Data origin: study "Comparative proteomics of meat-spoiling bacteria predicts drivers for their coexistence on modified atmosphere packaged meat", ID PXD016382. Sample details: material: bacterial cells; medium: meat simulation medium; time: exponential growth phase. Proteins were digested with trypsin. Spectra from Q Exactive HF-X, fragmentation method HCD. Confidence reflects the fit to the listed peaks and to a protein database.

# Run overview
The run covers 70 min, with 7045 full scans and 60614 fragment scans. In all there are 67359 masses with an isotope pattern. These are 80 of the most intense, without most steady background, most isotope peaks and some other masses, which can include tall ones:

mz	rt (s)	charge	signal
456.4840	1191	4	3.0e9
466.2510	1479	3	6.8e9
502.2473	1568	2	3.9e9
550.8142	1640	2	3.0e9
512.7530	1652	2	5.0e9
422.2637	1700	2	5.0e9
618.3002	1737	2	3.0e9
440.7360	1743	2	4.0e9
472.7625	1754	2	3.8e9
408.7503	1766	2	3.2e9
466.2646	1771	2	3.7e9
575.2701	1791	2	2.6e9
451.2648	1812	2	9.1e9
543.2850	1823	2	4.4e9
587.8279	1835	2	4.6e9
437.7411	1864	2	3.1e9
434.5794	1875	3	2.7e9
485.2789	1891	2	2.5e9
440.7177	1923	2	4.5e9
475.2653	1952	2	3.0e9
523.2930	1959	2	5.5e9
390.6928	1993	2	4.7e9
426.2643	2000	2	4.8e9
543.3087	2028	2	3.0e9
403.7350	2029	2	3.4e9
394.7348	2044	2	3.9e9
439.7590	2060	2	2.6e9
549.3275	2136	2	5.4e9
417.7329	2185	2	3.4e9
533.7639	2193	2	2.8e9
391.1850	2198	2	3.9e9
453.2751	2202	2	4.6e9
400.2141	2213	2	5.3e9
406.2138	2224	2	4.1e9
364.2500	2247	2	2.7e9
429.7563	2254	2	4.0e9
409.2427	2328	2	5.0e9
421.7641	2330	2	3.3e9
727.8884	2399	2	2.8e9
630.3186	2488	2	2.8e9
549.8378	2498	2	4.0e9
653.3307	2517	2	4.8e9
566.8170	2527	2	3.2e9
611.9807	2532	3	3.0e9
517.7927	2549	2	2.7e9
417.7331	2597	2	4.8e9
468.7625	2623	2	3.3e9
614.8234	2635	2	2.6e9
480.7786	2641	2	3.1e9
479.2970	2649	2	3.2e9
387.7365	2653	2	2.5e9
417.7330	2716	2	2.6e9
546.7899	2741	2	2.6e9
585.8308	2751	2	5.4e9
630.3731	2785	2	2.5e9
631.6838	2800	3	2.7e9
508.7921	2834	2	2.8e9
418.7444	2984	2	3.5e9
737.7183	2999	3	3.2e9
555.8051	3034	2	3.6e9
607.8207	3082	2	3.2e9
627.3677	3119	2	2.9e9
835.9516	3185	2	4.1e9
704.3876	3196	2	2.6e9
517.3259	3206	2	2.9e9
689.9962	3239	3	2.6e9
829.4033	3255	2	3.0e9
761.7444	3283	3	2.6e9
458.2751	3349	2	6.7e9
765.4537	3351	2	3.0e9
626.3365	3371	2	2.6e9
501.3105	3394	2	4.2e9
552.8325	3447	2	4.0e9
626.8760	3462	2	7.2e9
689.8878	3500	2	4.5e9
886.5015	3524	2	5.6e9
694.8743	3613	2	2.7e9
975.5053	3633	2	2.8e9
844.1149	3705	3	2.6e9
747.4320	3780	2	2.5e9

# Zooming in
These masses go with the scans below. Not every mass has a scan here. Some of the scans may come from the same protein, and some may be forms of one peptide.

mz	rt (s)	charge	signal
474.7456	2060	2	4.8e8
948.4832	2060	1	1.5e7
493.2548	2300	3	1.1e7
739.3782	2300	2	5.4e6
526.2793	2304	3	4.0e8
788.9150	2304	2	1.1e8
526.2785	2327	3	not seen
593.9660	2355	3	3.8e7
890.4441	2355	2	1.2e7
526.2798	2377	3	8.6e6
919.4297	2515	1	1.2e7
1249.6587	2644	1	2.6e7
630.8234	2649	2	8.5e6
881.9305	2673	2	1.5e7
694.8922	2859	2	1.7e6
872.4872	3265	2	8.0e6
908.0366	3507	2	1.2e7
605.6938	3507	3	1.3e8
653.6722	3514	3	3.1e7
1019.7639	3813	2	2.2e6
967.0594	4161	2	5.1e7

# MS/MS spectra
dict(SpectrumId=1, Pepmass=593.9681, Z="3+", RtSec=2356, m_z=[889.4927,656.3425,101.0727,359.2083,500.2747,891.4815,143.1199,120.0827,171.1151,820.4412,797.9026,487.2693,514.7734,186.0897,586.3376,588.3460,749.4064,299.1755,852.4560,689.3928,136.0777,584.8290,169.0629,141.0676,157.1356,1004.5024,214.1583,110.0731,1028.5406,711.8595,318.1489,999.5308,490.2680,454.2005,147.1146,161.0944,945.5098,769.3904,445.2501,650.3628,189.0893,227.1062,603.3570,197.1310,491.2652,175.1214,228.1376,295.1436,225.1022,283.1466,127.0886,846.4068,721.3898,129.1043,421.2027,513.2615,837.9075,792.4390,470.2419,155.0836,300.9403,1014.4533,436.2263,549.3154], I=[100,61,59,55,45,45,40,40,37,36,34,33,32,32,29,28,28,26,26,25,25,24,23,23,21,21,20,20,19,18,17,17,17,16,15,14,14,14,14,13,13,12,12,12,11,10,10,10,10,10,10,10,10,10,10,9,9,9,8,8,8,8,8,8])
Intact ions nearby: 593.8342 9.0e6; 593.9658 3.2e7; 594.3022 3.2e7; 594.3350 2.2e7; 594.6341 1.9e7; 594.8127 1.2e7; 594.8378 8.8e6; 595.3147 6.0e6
Ranked matches:
* ANGPEPWHAAYVQPSR 90%
Source protein: Glycine--tRNA ligase alpha subunit (glyQ, A0A9Q3SZU1)
Interpreted peaks:
m/z 101.07: immonium Q
m/z 110.07: immonium H
m/z 136.08: immonium Y
m/z 169.06: b2-NH3
m/z 175.12: y1
m/z 186.09: b2
m/z 225.10: b3-H2O
m/z 359.21: y3
m/z 421.20: internal PWH
m/z 470.24: y4-NH3
m/z 487.27: y4
m/z 513.26: y13+++
m/z 514.77: y9++
m/z 586.34: y5
m/z 656.34: y11++
m/z 711.86: y12-H2O++
m/z 749.41: y6
m/z 769.39: y13++
m/z 797.90: y14++
m/z 820.44: y7
m/z 846.41: y15-NH3++
m/z 891.48: y8
m/z 1014.45: b10-NH3
m/z 1028.54: y9
Likely co-fragmented peptide: AVQPAATLAMSK (2+, m/z 594.33): y1 147.11, b2 171.12, b3 299.18, y4 436.23, y5 549.32, y6 650.36, y8 792.44, y9 889.49

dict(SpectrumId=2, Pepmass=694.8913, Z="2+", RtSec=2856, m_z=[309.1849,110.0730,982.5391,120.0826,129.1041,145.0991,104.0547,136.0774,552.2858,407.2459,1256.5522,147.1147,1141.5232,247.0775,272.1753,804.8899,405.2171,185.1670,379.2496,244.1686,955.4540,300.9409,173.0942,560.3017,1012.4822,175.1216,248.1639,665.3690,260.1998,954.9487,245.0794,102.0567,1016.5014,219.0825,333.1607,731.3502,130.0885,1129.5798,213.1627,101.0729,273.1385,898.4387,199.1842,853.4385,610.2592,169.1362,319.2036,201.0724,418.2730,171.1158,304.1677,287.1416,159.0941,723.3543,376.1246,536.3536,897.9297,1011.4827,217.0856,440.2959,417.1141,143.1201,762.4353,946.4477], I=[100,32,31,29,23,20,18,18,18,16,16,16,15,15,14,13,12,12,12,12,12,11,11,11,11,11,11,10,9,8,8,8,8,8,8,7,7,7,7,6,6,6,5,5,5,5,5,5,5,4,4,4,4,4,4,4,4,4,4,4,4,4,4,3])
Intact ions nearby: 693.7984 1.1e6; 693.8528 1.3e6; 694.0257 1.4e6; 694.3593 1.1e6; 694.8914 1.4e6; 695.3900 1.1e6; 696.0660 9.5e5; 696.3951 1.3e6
Ranked matches:
* GLVHPAYDYILK 99%
Source protein: Glycine--tRNA ligase alpha subunit (glyQ, A0A9Q3SZU1)
Interpreted peaks:
m/z 110.07: immonium H
m/z 129.10: y1-H2O
m/z 130.09: y1-NH3
m/z 136.08: immonium Y
m/z 143.12: a2
m/z 147.11: y1
m/z 171.12: b2
m/z 260.20: y2
m/z 379.25: a4
m/z 407.25: b4
m/z 536.35: y4
m/z 560.30: y9++
m/z 610.26: internal PAYDY
m/z 853.44: b8
m/z 982.54: y8
m/z 1016.50: b9
m/z 1129.58: b10

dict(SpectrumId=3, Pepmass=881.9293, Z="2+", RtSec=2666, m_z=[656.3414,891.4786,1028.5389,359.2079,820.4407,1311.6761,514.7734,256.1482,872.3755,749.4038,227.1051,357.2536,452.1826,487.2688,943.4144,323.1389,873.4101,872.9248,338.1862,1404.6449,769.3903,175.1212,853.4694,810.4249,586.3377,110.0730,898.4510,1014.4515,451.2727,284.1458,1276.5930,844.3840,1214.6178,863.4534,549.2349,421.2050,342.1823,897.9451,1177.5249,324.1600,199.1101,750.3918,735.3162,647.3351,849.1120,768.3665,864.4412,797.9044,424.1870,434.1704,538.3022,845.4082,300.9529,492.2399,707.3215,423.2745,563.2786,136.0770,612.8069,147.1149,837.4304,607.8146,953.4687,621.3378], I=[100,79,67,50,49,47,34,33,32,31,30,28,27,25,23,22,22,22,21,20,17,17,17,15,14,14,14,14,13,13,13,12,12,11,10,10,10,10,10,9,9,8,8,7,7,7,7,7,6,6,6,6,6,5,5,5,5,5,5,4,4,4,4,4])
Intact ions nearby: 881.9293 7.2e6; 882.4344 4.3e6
Compared with scan 1, the neutral mass is about 17.04 Da lighter. The peaks in common include scan 1's y6, y7, y8, y9, y9++, y11++, y13++ and y14++.
Ranked matches:
* AN(-nh3)GPEPWHAAYVQPSR 75%
Source protein: Glycine--tRNA ligase alpha subunit (glyQ, A0A9Q3SZU1), if the peptide is right
Interpreted peaks:
m/z 110.07: immonium H
m/z 136.08: immonium Y
m/z 175.12: y1
m/z 199.11: internal PE-CO
m/z 227.11: internal PE
m/z 323.14: b4
m/z 324.16: internal PEP
m/z 342.18: y3-NH3
m/z 359.21: y3
m/z 421.21: internal PWH
m/z 424.19: a5
m/z 434.17: b5-H2O
m/z 452.18: b5
m/z 487.27: y4
m/z 492.24: internal PWHA
m/z 514.77: y9++
m/z 549.23: b6
m/z 563.28: internal PWHAA
m/z 586.34: y5
m/z 607.81: y10++
m/z 647.34: y11-H2O++
m/z 656.34: y11++
m/z 707.32: a7
m/z 735.32: b7
m/z 749.40: y6
m/z 769.39: y13++
m/z 797.90: y14++
m/z 820.44: y7
m/z 844.38: a8
m/z 872.38: b8
m/z 872.92: prec-H2O++
m/z 873.41: prec-NH3++
m/z 891.48: y8
m/z 943.41: b9
m/z 1014.45: b10
m/z 1028.54: y9
m/z 1177.52: b11
m/z 1214.62: y10
m/z 1276.59: b12
m/z 1311.68: y11
m/z 1404.64: b13

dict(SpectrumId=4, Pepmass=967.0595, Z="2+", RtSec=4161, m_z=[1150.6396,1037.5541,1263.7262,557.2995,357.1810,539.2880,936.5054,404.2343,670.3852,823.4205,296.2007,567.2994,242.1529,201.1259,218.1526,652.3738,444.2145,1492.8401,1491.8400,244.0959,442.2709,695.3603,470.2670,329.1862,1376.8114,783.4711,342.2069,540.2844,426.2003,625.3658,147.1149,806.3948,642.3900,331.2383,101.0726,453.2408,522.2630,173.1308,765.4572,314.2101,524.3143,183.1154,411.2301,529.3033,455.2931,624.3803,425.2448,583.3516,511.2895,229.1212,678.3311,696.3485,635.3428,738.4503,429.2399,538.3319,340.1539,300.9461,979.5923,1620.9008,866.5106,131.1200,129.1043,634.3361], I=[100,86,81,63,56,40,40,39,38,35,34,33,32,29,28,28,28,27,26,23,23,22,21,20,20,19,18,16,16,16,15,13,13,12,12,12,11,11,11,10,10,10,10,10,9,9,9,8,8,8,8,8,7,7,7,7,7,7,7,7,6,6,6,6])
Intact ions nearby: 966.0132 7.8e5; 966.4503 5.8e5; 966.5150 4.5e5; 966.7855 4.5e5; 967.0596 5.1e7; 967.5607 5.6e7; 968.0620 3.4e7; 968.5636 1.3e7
Ranked matches:
* LSLQDIILTLQQYWAK 99%
Source protein: Glycine--tRNA ligase alpha subunit (glyQ, A0A9Q3SZU1)
Interpreted peaks:
m/z 101.07: immonium Q
m/z 129.10: y1-H2O
m/z 147.11: y1
m/z 173.13: a2
m/z 183.12: b2-H2O
m/z 201.13: b2
m/z 218.15: y2
m/z 229.12: internal DI
m/z 242.15: internal LQ
m/z 244.10: internal QD
m/z 296.20: b3-H2O
m/z 314.21: b3
m/z 329.19: internal SLQ
m/z 342.21: internal DII
m/z 357.18: internal LQD
m/z 404.23: y3
m/z 425.24: b4-NH3
m/z 442.27: b4
m/z 444.21: internal SLQD
m/z 455.29: internal DIIL
m/z 470.27: internal LQDI
m/z 529.30: a5
m/z 539.29: b5-H2O
m/z 557.30: b5
m/z 567.30: y4
m/z 642.39: a6
m/z 652.37: b6-H2O
m/z 670.39: b6
m/z 678.33: y5-NH3
m/z 695.36: y5
m/z 765.46: b7-H2O
m/z 783.47: b7
m/z 806.39: y6-NH3
m/z 823.42: y6
m/z 936.51: y7
m/z 979.59: b9-H2O
m/z 1037.55: y8
m/z 1150.64: y9
m/z 1263.73: y10
m/z 1376.81: y11
m/z 1491.84: y12
m/z 1492.84: y12 M+1

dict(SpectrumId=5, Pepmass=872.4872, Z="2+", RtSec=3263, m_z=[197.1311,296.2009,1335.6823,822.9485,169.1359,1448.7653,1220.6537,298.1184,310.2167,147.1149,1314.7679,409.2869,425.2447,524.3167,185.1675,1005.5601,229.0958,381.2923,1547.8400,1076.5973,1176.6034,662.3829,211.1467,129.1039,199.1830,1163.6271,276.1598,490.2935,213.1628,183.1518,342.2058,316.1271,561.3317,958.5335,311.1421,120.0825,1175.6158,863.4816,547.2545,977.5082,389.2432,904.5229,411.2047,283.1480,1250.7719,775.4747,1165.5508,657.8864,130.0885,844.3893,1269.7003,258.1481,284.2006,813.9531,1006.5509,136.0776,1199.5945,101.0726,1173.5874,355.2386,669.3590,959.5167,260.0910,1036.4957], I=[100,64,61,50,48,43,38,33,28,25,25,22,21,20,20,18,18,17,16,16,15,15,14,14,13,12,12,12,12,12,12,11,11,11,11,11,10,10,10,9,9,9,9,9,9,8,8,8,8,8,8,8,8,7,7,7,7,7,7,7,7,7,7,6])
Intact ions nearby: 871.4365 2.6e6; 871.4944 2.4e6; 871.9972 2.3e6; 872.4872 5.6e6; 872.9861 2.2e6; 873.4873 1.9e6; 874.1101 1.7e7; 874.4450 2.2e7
Ranked matches:
* VPVIDGSATELTATLEK 75%
Interpreted peaks:
m/z 129.10: y1-H2O
m/z 130.09: y1-NH3
m/z 147.11: y1
m/z 169.14: a2
m/z 185.17: internal VI-CO
m/z 197.13: b2
m/z 213.16: internal VI
m/z 258.15: y2-H2O
m/z 260.09: internal DGS
m/z 276.16: y2
m/z 296.20: b3
m/z 310.22: internal PVI
m/z 381.29: a4
m/z 389.24: y3
m/z 409.29: b4
m/z 425.24: internal PVID
m/z 490.29: y4
m/z 524.32: b5
m/z 561.33: y5
m/z 662.38: y6
m/z 822.95: y16++
m/z 863.48: prec-H2O++
m/z 1005.56: y9
m/z 1076.60: y10
m/z 1163.63: y11
m/z 1220.65: y12
m/z 1335.68: y13
m/z 1448.77: y14
m/z 1547.84: y15

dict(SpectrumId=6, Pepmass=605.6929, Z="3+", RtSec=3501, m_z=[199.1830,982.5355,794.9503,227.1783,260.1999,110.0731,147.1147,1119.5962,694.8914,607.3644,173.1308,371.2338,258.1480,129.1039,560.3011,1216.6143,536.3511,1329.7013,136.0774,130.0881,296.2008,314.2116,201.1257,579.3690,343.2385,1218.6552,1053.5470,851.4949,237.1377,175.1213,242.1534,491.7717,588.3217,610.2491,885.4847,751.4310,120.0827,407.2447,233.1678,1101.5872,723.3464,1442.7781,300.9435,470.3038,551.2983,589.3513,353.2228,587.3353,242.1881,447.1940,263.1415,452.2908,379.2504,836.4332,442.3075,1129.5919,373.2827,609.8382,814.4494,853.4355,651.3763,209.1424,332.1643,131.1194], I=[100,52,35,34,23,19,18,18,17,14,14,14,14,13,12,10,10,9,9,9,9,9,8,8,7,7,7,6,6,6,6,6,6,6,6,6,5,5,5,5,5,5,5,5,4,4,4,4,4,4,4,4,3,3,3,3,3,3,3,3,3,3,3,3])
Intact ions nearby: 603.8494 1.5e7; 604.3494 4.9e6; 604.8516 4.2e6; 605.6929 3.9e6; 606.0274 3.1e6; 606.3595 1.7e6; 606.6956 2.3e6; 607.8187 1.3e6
Compared with scan 2, the neutral mass is about 426.29 Da heavier. Shared peaks include that scan's y1, y2, y4, y8 and y9++. Moved by the same mass: scan 2's b9 to 1442.78 (b13 here).
Ranked matches:
* LLSLGLVHPAYDYILK 99%
Source protein: Glycine--tRNA ligase alpha subunit (glyQ, A0A9Q3SZU1)
Interpreted peaks:
m/z 110.07: immonium H
m/z 129.10: y1-H2O
m/z 130.09: y1-NH3
m/z 136.08: immonium Y
m/z 147.11: y1
m/z 173.13: internal LS-CO
m/z 199.18: a2
m/z 201.13: internal LS
m/z 209.14: internal VH-CO
m/z 227.18: b2
m/z 237.14: internal VH
m/z 242.19: y2-H2O
m/z 258.15: internal SLG
m/z 260.20: y2
m/z 296.20: b3-H2O
m/z 314.21: b3
m/z 332.16: internal PAY
m/z 371.23: internal LSLG
m/z 373.28: y3
m/z 407.24: internal GLVH
m/z 447.19: internal PAYD
m/z 491.77: y8++
m/z 536.35: y4
m/z 551.30: y9-H2O++
m/z 560.30: y9++
m/z 609.84: y10++
m/z 651.38: y5
m/z 694.89: y12++
m/z 723.35: internal PAYDYI
m/z 751.43: y13++
m/z 794.95: y14++
m/z 814.45: y6
m/z 851.49: y15++
m/z 885.48: y7
m/z 982.54: y8
m/z 1101.59: y9-H2O
m/z 1119.60: y9
m/z 1218.66: y10
m/z 1442.78: b13

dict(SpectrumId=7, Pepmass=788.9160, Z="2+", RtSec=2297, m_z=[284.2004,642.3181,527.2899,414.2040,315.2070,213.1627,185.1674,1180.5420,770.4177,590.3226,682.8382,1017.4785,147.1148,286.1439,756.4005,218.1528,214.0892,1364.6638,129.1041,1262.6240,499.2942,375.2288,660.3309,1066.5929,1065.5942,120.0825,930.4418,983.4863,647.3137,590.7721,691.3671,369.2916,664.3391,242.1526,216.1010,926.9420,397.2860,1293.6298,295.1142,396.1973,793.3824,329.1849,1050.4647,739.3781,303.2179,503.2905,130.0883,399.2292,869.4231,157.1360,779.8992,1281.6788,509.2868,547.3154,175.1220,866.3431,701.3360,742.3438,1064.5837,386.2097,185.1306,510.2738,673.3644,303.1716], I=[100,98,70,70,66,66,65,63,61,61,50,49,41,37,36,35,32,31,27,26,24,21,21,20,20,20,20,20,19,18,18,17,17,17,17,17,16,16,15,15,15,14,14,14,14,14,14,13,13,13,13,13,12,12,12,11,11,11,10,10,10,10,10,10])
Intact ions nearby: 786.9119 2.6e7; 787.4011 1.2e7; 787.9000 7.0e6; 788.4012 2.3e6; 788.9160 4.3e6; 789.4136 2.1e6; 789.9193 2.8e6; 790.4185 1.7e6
Ranked matches:
* VIAIYSHEGYEPAK 99%
Source protein: PhnD/SsuA/transferrin family substrate-binding protein (C122C_0268, A0A9Q3SWY1)
Interpreted peaks:
m/z 129.10: y1-H2O
m/z 130.09: y1-NH3
m/z 147.11: y1
m/z 157.14: internal IA-CO
m/z 185.13: internal IA
m/z 185.17: a2
m/z 213.16: b2
m/z 218.15: y2
m/z 284.20: b3
m/z 315.21: y3
m/z 369.29: a4
m/z 397.29: b4
m/z 590.77: y10++
m/z 647.31: y11++
m/z 664.34: y6
m/z 682.84: y12++
m/z 739.38: y13++
m/z 793.38: y7
m/z 930.44: y8
m/z 1017.48: y9
m/z 1180.54: y10
m/z 1262.62: b11
m/z 1293.63: y11
m/z 1364.66: y12

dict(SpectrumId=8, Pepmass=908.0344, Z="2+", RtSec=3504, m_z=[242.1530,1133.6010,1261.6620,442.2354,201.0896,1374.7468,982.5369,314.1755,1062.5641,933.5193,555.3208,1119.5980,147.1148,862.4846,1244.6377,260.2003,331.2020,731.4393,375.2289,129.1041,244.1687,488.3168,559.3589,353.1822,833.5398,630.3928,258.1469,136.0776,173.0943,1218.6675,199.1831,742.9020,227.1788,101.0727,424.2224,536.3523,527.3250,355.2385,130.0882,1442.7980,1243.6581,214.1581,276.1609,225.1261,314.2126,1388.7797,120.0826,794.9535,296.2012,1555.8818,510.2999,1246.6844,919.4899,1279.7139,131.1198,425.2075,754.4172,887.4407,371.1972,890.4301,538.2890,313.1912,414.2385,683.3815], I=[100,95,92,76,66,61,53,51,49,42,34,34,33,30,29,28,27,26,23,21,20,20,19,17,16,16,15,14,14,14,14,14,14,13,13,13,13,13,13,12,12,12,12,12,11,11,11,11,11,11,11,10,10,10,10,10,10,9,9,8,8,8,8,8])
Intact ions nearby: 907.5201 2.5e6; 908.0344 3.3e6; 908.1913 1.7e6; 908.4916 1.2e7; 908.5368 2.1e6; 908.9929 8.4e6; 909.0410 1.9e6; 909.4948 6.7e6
The same neutral mass as scan 6, at another charge and at about the same time. Recurring here: that scan's b13, y1, y2, y4, y8, y9, y10 and y14++.
Ranked matches:
* LLSLGLVHPAYDYILK 99%
Source protein: Glycine--tRNA ligase alpha subunit (glyQ, A0A9Q3SZU1)
Interpreted peaks:
m/z 129.10: y1-H2O
m/z 130.09: y1-NH3
m/z 136.08: immonium Y
m/z 147.11: y1
m/z 199.18: a2
m/z 227.18: b2
m/z 258.15: internal SLG
m/z 260.20: y2
m/z 296.20: b3-H2O
m/z 314.21: b3
m/z 536.35: y4
m/z 794.95: y14++
m/z 833.54: b8
m/z 982.54: y8
m/z 1119.60: y9
m/z 1218.67: y10
m/z 1279.71: b12
m/z 1388.78: y12
m/z 1442.80: b13
m/z 1555.88: b14
Likely co-fragmented peptide: AELQIQAEAMTAALVEK (2+, m/z 908.49): b2 201.09, y2 276.16, b3 314.18, y3 375.23, b4 442.24, y4 488.32, b5 555.32, y6 630.39, b6 683.38, y7 731.44, b7 754.42, y8 862.48, y9 933.52, y10 1062.56, y11 1133.60, y12 1261.66, y13 1374.75

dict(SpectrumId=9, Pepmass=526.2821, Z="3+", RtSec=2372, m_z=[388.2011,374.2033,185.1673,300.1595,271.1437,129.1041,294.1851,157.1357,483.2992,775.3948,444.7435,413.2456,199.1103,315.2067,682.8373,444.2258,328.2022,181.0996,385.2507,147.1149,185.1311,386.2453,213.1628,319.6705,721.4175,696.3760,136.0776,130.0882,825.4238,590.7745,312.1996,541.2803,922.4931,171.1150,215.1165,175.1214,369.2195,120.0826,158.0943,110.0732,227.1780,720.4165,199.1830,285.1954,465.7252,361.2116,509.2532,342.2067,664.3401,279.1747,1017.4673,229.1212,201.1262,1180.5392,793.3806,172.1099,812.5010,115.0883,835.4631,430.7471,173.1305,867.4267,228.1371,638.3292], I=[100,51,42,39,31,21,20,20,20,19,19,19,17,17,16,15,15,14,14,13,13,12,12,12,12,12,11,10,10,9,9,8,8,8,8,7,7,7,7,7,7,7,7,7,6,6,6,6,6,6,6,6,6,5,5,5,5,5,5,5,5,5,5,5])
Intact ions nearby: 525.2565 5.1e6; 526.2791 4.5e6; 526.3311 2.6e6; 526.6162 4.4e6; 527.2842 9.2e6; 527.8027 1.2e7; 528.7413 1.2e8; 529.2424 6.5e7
The same neutral mass as scan 7, at another charge. Recurring here: scan 7's y1, y3, y6, y7, y9, y10, y10++ and y12++.
Ranked matches:
* VIAIYSHEGYEPAK 90%
Source protein: PhnD/SsuA/transferrin family substrate-binding protein (C122C_0268, A0A9Q3SWY1)
Interpreted peaks:
m/z 110.07: immonium H
m/z 129.10: y1-H2O
m/z 130.09: y1-NH3
m/z 136.08: immonium Y
m/z 147.11: y1
m/z 185.17: a2
m/z 201.13: y2-NH3
m/z 213.16: b2
m/z 315.21: y3
m/z 465.73: y8++
m/z 590.77: y10++
m/z 664.34: y6
m/z 682.84: y12++
m/z 793.38: y7
m/z 1017.47: y9
m/z 1180.54: y10

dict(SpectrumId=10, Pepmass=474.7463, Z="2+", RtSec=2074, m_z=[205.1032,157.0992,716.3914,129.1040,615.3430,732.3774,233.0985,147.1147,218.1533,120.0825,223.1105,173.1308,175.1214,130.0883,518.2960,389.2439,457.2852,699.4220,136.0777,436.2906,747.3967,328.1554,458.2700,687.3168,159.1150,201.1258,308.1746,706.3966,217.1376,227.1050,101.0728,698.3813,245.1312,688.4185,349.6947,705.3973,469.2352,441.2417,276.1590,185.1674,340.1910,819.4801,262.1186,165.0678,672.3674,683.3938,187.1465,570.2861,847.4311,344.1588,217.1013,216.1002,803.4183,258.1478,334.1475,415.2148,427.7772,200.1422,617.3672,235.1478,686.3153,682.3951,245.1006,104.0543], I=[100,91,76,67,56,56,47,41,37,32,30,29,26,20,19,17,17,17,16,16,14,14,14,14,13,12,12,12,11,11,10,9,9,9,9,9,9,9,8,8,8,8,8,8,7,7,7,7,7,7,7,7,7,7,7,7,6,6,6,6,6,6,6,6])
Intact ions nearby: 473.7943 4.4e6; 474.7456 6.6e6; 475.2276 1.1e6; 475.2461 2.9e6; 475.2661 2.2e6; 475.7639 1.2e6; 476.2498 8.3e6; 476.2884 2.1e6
Ranked matches:
* TMTPELEK 99%
Source protein: PhnD/SsuA/transferrin family substrate-binding protein (C122C_0268, A0A9Q3SWY1)
Interpreted peaks:
m/z 104.05: immonium M
m/z 129.10: y1-H2O
m/z 130.09: y1-NH3
m/z 147.11: y1
m/z 205.10: a2
m/z 233.10: b2
m/z 258.15: y2-H2O
m/z 276.16: y2
m/z 308.17: y5++
m/z 328.16: internal TPE
m/z 334.15: b3
m/z 340.19: internal PEL
m/z 349.69: y6-H2O++
m/z 389.24: y3
m/z 415.21: y7-H2O++
m/z 441.24: internal TPEL
m/z 469.24: internal PELE
m/z 615.34: y5
m/z 698.38: y6-H2O
m/z 716.39: y6
m/z 847.43: y7

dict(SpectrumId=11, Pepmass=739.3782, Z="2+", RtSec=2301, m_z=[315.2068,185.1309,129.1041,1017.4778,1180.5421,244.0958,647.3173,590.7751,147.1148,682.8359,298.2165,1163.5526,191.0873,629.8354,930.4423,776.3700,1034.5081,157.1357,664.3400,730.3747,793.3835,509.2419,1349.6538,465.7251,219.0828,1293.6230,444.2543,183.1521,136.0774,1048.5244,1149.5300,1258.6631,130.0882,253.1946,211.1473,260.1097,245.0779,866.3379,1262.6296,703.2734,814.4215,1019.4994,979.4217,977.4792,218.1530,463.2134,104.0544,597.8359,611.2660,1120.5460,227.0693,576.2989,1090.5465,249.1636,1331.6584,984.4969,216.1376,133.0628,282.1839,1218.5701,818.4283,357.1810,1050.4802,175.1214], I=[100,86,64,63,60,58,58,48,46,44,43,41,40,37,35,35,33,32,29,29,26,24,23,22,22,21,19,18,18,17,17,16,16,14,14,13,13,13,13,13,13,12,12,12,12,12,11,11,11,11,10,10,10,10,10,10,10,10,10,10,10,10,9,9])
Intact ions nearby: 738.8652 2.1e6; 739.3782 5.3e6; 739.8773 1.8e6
Relative to scan 7, this peptide measures about 99.08 Da lighter. Shared peaks include scan 7's y7, y8, y9, y10, y10++, y11, y11++ and y12++. Shifted by that mass: that scan's b3 to 185.13 (b2 here), b4 to 298.22 (b3 here), b11 to 1163.55 (b10 here).
Ranked matches:
* IAIYSHEGYEPAK 99%
Source protein: PhnD/SsuA/transferrin family substrate-binding protein (C122C_0268, A0A9Q3SWY1)
Interpreted peaks:
m/z 129.10: y1-H2O
m/z 130.09: y1-NH3
m/z 136.08: immonium Y
m/z 147.11: y1
m/z 157.14: a2
m/z 185.13: b2
m/z 218.15: y2
m/z 298.22: b3
m/z 315.21: y3
m/z 444.25: y4
m/z 465.73: y8++
m/z 509.24: y9++
m/z 590.78: y10++
m/z 647.32: y11++
m/z 664.34: y6
m/z 682.84: y12++
m/z 730.37: prec-H2O++
m/z 793.38: y7
m/z 814.42: b7
m/z 930.44: y8
m/z 1017.48: y9
m/z 1034.51: b9
m/z 1163.55: b10
m/z 1180.54: y10
m/z 1293.62: y11

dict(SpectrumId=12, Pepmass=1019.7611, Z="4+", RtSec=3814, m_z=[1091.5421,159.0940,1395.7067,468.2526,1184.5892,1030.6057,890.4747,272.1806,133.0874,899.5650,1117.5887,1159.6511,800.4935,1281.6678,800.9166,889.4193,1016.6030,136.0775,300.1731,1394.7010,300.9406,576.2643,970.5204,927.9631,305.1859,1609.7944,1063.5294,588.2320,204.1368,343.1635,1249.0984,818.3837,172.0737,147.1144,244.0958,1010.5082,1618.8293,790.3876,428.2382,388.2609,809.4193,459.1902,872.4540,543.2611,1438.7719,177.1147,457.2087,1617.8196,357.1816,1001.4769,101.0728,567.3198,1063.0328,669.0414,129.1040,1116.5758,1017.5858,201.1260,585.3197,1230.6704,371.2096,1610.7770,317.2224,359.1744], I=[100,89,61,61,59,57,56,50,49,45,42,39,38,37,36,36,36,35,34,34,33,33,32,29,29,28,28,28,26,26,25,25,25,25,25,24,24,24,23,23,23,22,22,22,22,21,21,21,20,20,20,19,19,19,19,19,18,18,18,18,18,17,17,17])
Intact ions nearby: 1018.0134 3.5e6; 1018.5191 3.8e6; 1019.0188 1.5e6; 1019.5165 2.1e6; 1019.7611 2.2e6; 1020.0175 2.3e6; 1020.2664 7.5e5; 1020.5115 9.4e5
Ranked matches:
* LASYIQDVPTVYDLEWGNGVLYGDIFKEPEYEHSK isolated at M+1 90%
Source protein: Glycine--tRNA ligase alpha subunit (glyQ, A0A9Q3SZU1)
Interpreted peaks:
m/z 101.07: immonium Q
m/z 129.10: y1-H2O
m/z 136.08: immonium Y
m/z 147.11: y1
m/z 159.09: immonium W
m/z 343.16: internal QDV
m/z 357.18: internal IQD
m/z 371.21: y3
m/z 889.42: y7
m/z 890.47: b8
m/z 927.96: y15++
m/z 1063.03: y18++
m/z 1063.53: y18++ M+1
m/z 1091.54: y19++
m/z 1184.59: y20++
m/z 1249.10: y21++

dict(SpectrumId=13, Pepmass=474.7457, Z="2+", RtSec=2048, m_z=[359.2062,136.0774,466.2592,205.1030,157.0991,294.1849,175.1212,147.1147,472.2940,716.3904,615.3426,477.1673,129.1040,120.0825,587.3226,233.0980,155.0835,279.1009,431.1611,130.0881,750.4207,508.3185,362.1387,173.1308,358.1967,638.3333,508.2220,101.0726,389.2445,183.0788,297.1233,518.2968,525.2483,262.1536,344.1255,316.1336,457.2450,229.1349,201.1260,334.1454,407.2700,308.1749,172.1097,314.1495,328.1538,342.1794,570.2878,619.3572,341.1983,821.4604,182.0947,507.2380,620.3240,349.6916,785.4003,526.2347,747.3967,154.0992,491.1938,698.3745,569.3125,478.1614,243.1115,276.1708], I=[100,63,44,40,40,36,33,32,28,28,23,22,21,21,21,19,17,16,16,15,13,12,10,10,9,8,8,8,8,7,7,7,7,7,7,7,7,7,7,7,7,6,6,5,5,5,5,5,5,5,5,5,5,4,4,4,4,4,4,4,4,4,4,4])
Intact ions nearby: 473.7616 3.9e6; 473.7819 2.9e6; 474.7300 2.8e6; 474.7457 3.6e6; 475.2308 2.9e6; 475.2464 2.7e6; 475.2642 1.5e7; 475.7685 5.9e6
The same precursor as scan 10 and at about the same time. Shared peaks include that scan's b2, b3, y1, y3, y5, y5++ and y6.
Ranked matches:
* TMTPELEK 95%
Source protein: PhnD/SsuA/transferrin family substrate-binding protein (C122C_0268, A0A9Q3SWY1)
Interpreted peaks:
m/z 129.10: y1-H2O
m/z 130.09: y1-NH3
m/z 147.11: y1
m/z 205.10: a2
m/z 233.10: b2
m/z 308.17: y5++
m/z 316.13: b3-H2O
m/z 328.15: internal TPE
m/z 334.15: b3
m/z 349.69: y6-H2O++
m/z 389.24: y3
m/z 615.34: y5
m/z 698.37: y6-H2O
m/z 716.39: y6

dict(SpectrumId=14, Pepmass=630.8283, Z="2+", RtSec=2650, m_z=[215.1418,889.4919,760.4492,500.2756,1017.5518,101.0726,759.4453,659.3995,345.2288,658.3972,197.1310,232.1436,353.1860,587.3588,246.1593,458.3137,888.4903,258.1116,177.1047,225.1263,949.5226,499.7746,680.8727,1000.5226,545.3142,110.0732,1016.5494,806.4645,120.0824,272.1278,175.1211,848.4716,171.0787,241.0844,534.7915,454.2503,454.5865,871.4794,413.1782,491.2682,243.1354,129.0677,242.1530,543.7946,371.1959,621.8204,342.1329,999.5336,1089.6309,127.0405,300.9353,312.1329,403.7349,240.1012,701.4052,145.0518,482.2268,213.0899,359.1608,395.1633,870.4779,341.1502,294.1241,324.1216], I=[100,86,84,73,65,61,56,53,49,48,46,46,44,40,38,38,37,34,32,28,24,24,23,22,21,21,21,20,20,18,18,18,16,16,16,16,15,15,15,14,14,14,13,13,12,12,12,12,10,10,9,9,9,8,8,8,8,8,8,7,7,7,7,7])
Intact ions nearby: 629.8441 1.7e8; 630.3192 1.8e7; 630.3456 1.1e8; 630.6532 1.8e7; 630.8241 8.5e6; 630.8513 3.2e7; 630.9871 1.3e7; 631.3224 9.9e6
Ranked matches:
* SSHTFNLLDAR 99%
Source protein: Glycine--tRNA ligase alpha subunit (glyQ, A0A9Q3SZU1)
Interpreted peaks:
m/z 110.07: immonium H
m/z 120.08: immonium F
m/z 175.12: y1
m/z 246.16: y2
m/z 294.12: b3-H2O
m/z 312.13: b3
m/z 413.18: b4
m/z 534.79: y9-H2O++
m/z 543.79: y9++
m/z 587.36: y5
m/z 621.82: prec-H2O++
m/z 701.41: y6
m/z 848.47: y7
m/z 949.52: y8
Likely co-fragmented peptide: EIQETAEILGR (2+, m/z 629.84): y2 232.14, b2 243.14, y3 345.23, b3 371.20, y4 458.31, y6 658.40, y7 759.45, y8 888.49, y9 1016.55

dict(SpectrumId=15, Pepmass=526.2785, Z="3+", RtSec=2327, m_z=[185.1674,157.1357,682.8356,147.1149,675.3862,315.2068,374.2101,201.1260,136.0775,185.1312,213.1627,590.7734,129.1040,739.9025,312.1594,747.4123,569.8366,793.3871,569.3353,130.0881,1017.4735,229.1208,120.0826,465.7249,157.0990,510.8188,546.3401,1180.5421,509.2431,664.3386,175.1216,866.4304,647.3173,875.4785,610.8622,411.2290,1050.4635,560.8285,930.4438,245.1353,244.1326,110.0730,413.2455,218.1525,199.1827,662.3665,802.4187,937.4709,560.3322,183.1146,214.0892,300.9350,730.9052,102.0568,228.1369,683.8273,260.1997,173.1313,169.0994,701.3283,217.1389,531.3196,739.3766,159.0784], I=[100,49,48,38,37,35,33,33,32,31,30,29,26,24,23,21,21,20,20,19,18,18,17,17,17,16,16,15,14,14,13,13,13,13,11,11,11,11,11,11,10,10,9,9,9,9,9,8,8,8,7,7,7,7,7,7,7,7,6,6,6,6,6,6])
The same neutral mass as scan 7, in a different charge state and at about the same time. Recurring here: scan 7's y7, y8, y9, y10, y10++, y11++, y12++ and y13++.
Ranked matches:
* VIAIYSHEGYEPAK 99%
Source protein: PhnD/SsuA/transferrin family substrate-binding protein (C122C_0268, A0A9Q3SWY1)
Interpreted peaks:
m/z 102.06: immonium E
m/z 110.07: immonium H
m/z 129.10: y1-H2O
m/z 130.09: y1-NH3
m/z 136.08: immonium Y
m/z 147.11: y1
m/z 157.14: internal IA-CO
m/z 169.10: internal PA
m/z 185.13: internal IA
m/z 185.17: a2
m/z 201.13: y2-NH3
m/z 213.16: b2
m/z 218.15: y2
m/z 315.21: y3
m/z 465.72: y8++
m/z 509.24: y9++
m/z 590.77: y10++
m/z 647.32: y11++
m/z 664.34: y6
m/z 682.84: y12++
m/z 739.38: y13++
m/z 793.39: y7
m/z 930.44: y8
m/z 1017.47: y9
m/z 1180.54: y10

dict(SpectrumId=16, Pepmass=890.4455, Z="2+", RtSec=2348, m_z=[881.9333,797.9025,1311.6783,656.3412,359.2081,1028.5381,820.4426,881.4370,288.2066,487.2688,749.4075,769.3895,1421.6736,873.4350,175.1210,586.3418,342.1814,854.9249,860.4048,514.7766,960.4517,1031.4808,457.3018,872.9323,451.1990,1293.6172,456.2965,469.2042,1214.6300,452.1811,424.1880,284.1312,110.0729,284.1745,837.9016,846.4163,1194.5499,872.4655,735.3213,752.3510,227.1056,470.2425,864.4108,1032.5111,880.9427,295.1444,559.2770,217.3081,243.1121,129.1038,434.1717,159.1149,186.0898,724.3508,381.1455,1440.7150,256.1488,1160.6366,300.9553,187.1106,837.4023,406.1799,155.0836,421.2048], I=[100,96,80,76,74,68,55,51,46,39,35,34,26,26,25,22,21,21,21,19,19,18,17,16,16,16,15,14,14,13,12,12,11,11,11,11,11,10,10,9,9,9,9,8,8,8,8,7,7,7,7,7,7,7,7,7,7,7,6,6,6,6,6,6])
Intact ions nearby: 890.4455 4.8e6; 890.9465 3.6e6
Same neutral mass as scan 1, in a different charge state and at about the same time. The peaks in common include that scan's y5, y6, y7, y9, y9++, y11++, y13++ and y14++.
Ranked matches:
* ANGPEPWHAAYVQPSR 99%
Source protein: Glycine--tRNA ligase alpha subunit (glyQ, A0A9Q3SZU1)
Interpreted peaks:
m/z 110.07: immonium H
m/z 155.08: internal GP
m/z 175.12: y1
m/z 186.09: b2
m/z 227.11: internal PE
m/z 243.11: b3
m/z 342.18: y3-NH3
m/z 359.21: y3
m/z 421.20: internal PWH
m/z 451.20: b5-H2O
m/z 452.18: b5-NH3
m/z 470.24: y4-NH3
m/z 487.27: y4
m/z 514.78: y9++
m/z 586.34: y5
m/z 656.34: y11++
m/z 724.35: a7
m/z 735.32: b7-NH3
m/z 749.41: y6
m/z 752.35: b7
m/z 769.39: y13++
m/z 797.90: y14++
m/z 820.44: y7
m/z 846.42: y15-NH3++
m/z 854.92: y15++
m/z 881.44: prec-H2O++
m/z 881.93: prec-NH3++
m/z 960.45: b9
m/z 1028.54: y9
m/z 1031.48: b10
m/z 1194.55: b11
m/z 1214.63: y10
m/z 1293.62: b12
m/z 1311.68: y11
m/z 1421.67: b13
m/z 1440.72: y12

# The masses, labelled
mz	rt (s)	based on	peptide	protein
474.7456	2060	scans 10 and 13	TMTPELEK	PhnD/SsuA/transferrin family substrate-binding protein (A0A9Q3SWY1)
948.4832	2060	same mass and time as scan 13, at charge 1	TMTPELEK	PhnD/SsuA/transferrin family substrate-binding protein (A0A9Q3SWY1)
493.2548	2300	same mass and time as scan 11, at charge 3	IAIYSHEGYEPAK	PhnD/SsuA/transferrin family substrate-binding protein (A0A9Q3SWY1)
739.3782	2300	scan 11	IAIYSHEGYEPAK	PhnD/SsuA/transferrin family substrate-binding protein (A0A9Q3SWY1)
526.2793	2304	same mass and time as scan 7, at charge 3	VIAIYSHEGYEPAK	PhnD/SsuA/transferrin family substrate-binding protein (A0A9Q3SWY1)
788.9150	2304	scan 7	VIAIYSHEGYEPAK	PhnD/SsuA/transferrin family substrate-binding protein (A0A9Q3SWY1)
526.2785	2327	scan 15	VIAIYSHEGYEPAK	PhnD/SsuA/transferrin family substrate-binding protein (A0A9Q3SWY1)
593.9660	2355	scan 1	ANGPEPWHAAYVQPSR	glyQ
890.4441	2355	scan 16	ANGPEPWHAAYVQPSR	glyQ
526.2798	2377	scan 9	VIAIYSHEGYEPAK	PhnD/SsuA/transferrin family substrate-binding protein (A0A9Q3SWY1)
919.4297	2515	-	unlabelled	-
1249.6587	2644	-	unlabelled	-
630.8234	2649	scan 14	SSHTFNLLDAR	glyQ
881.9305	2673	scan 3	AN(-nh3)GPEPWHAAYVQPSR (uncertain)	glyQ, if the peptide is right
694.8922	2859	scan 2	GLVHPAYDYILK	glyQ
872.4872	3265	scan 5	VPVIDGSATELTATLEK (uncertain)	-
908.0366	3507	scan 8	LLSLGLVHPAYDYILK	glyQ
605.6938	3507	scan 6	LLSLGLVHPAYDYILK	glyQ
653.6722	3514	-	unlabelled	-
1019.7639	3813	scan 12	LASYIQDVPTVYDLEWGNGVLYGDIFKEPEYEHSK isolated at M+1	glyQ
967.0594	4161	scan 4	LSLQDIILTLQQYWAK	glyQ

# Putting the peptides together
- Scans 1, 2, 4, 6, 8, 12, 14 and 16: 6 peptides of Glycine--tRNA ligase alpha subunit (glyQ, A0A9Q3SZU1). These scans cover residues 6-21, 47-62, 169-203 and 228-254 of its 314 residues. Scan 3 may belong here too.
- Scans 7, 9, 10, 11, 13 and 15: 3 peptides of PhnD/SsuA/transferrin family substrate-binding protein (C122C_0268, A0A9Q3SWY1). These scans cover residues 291-298 and 316-329 of its 348 residues.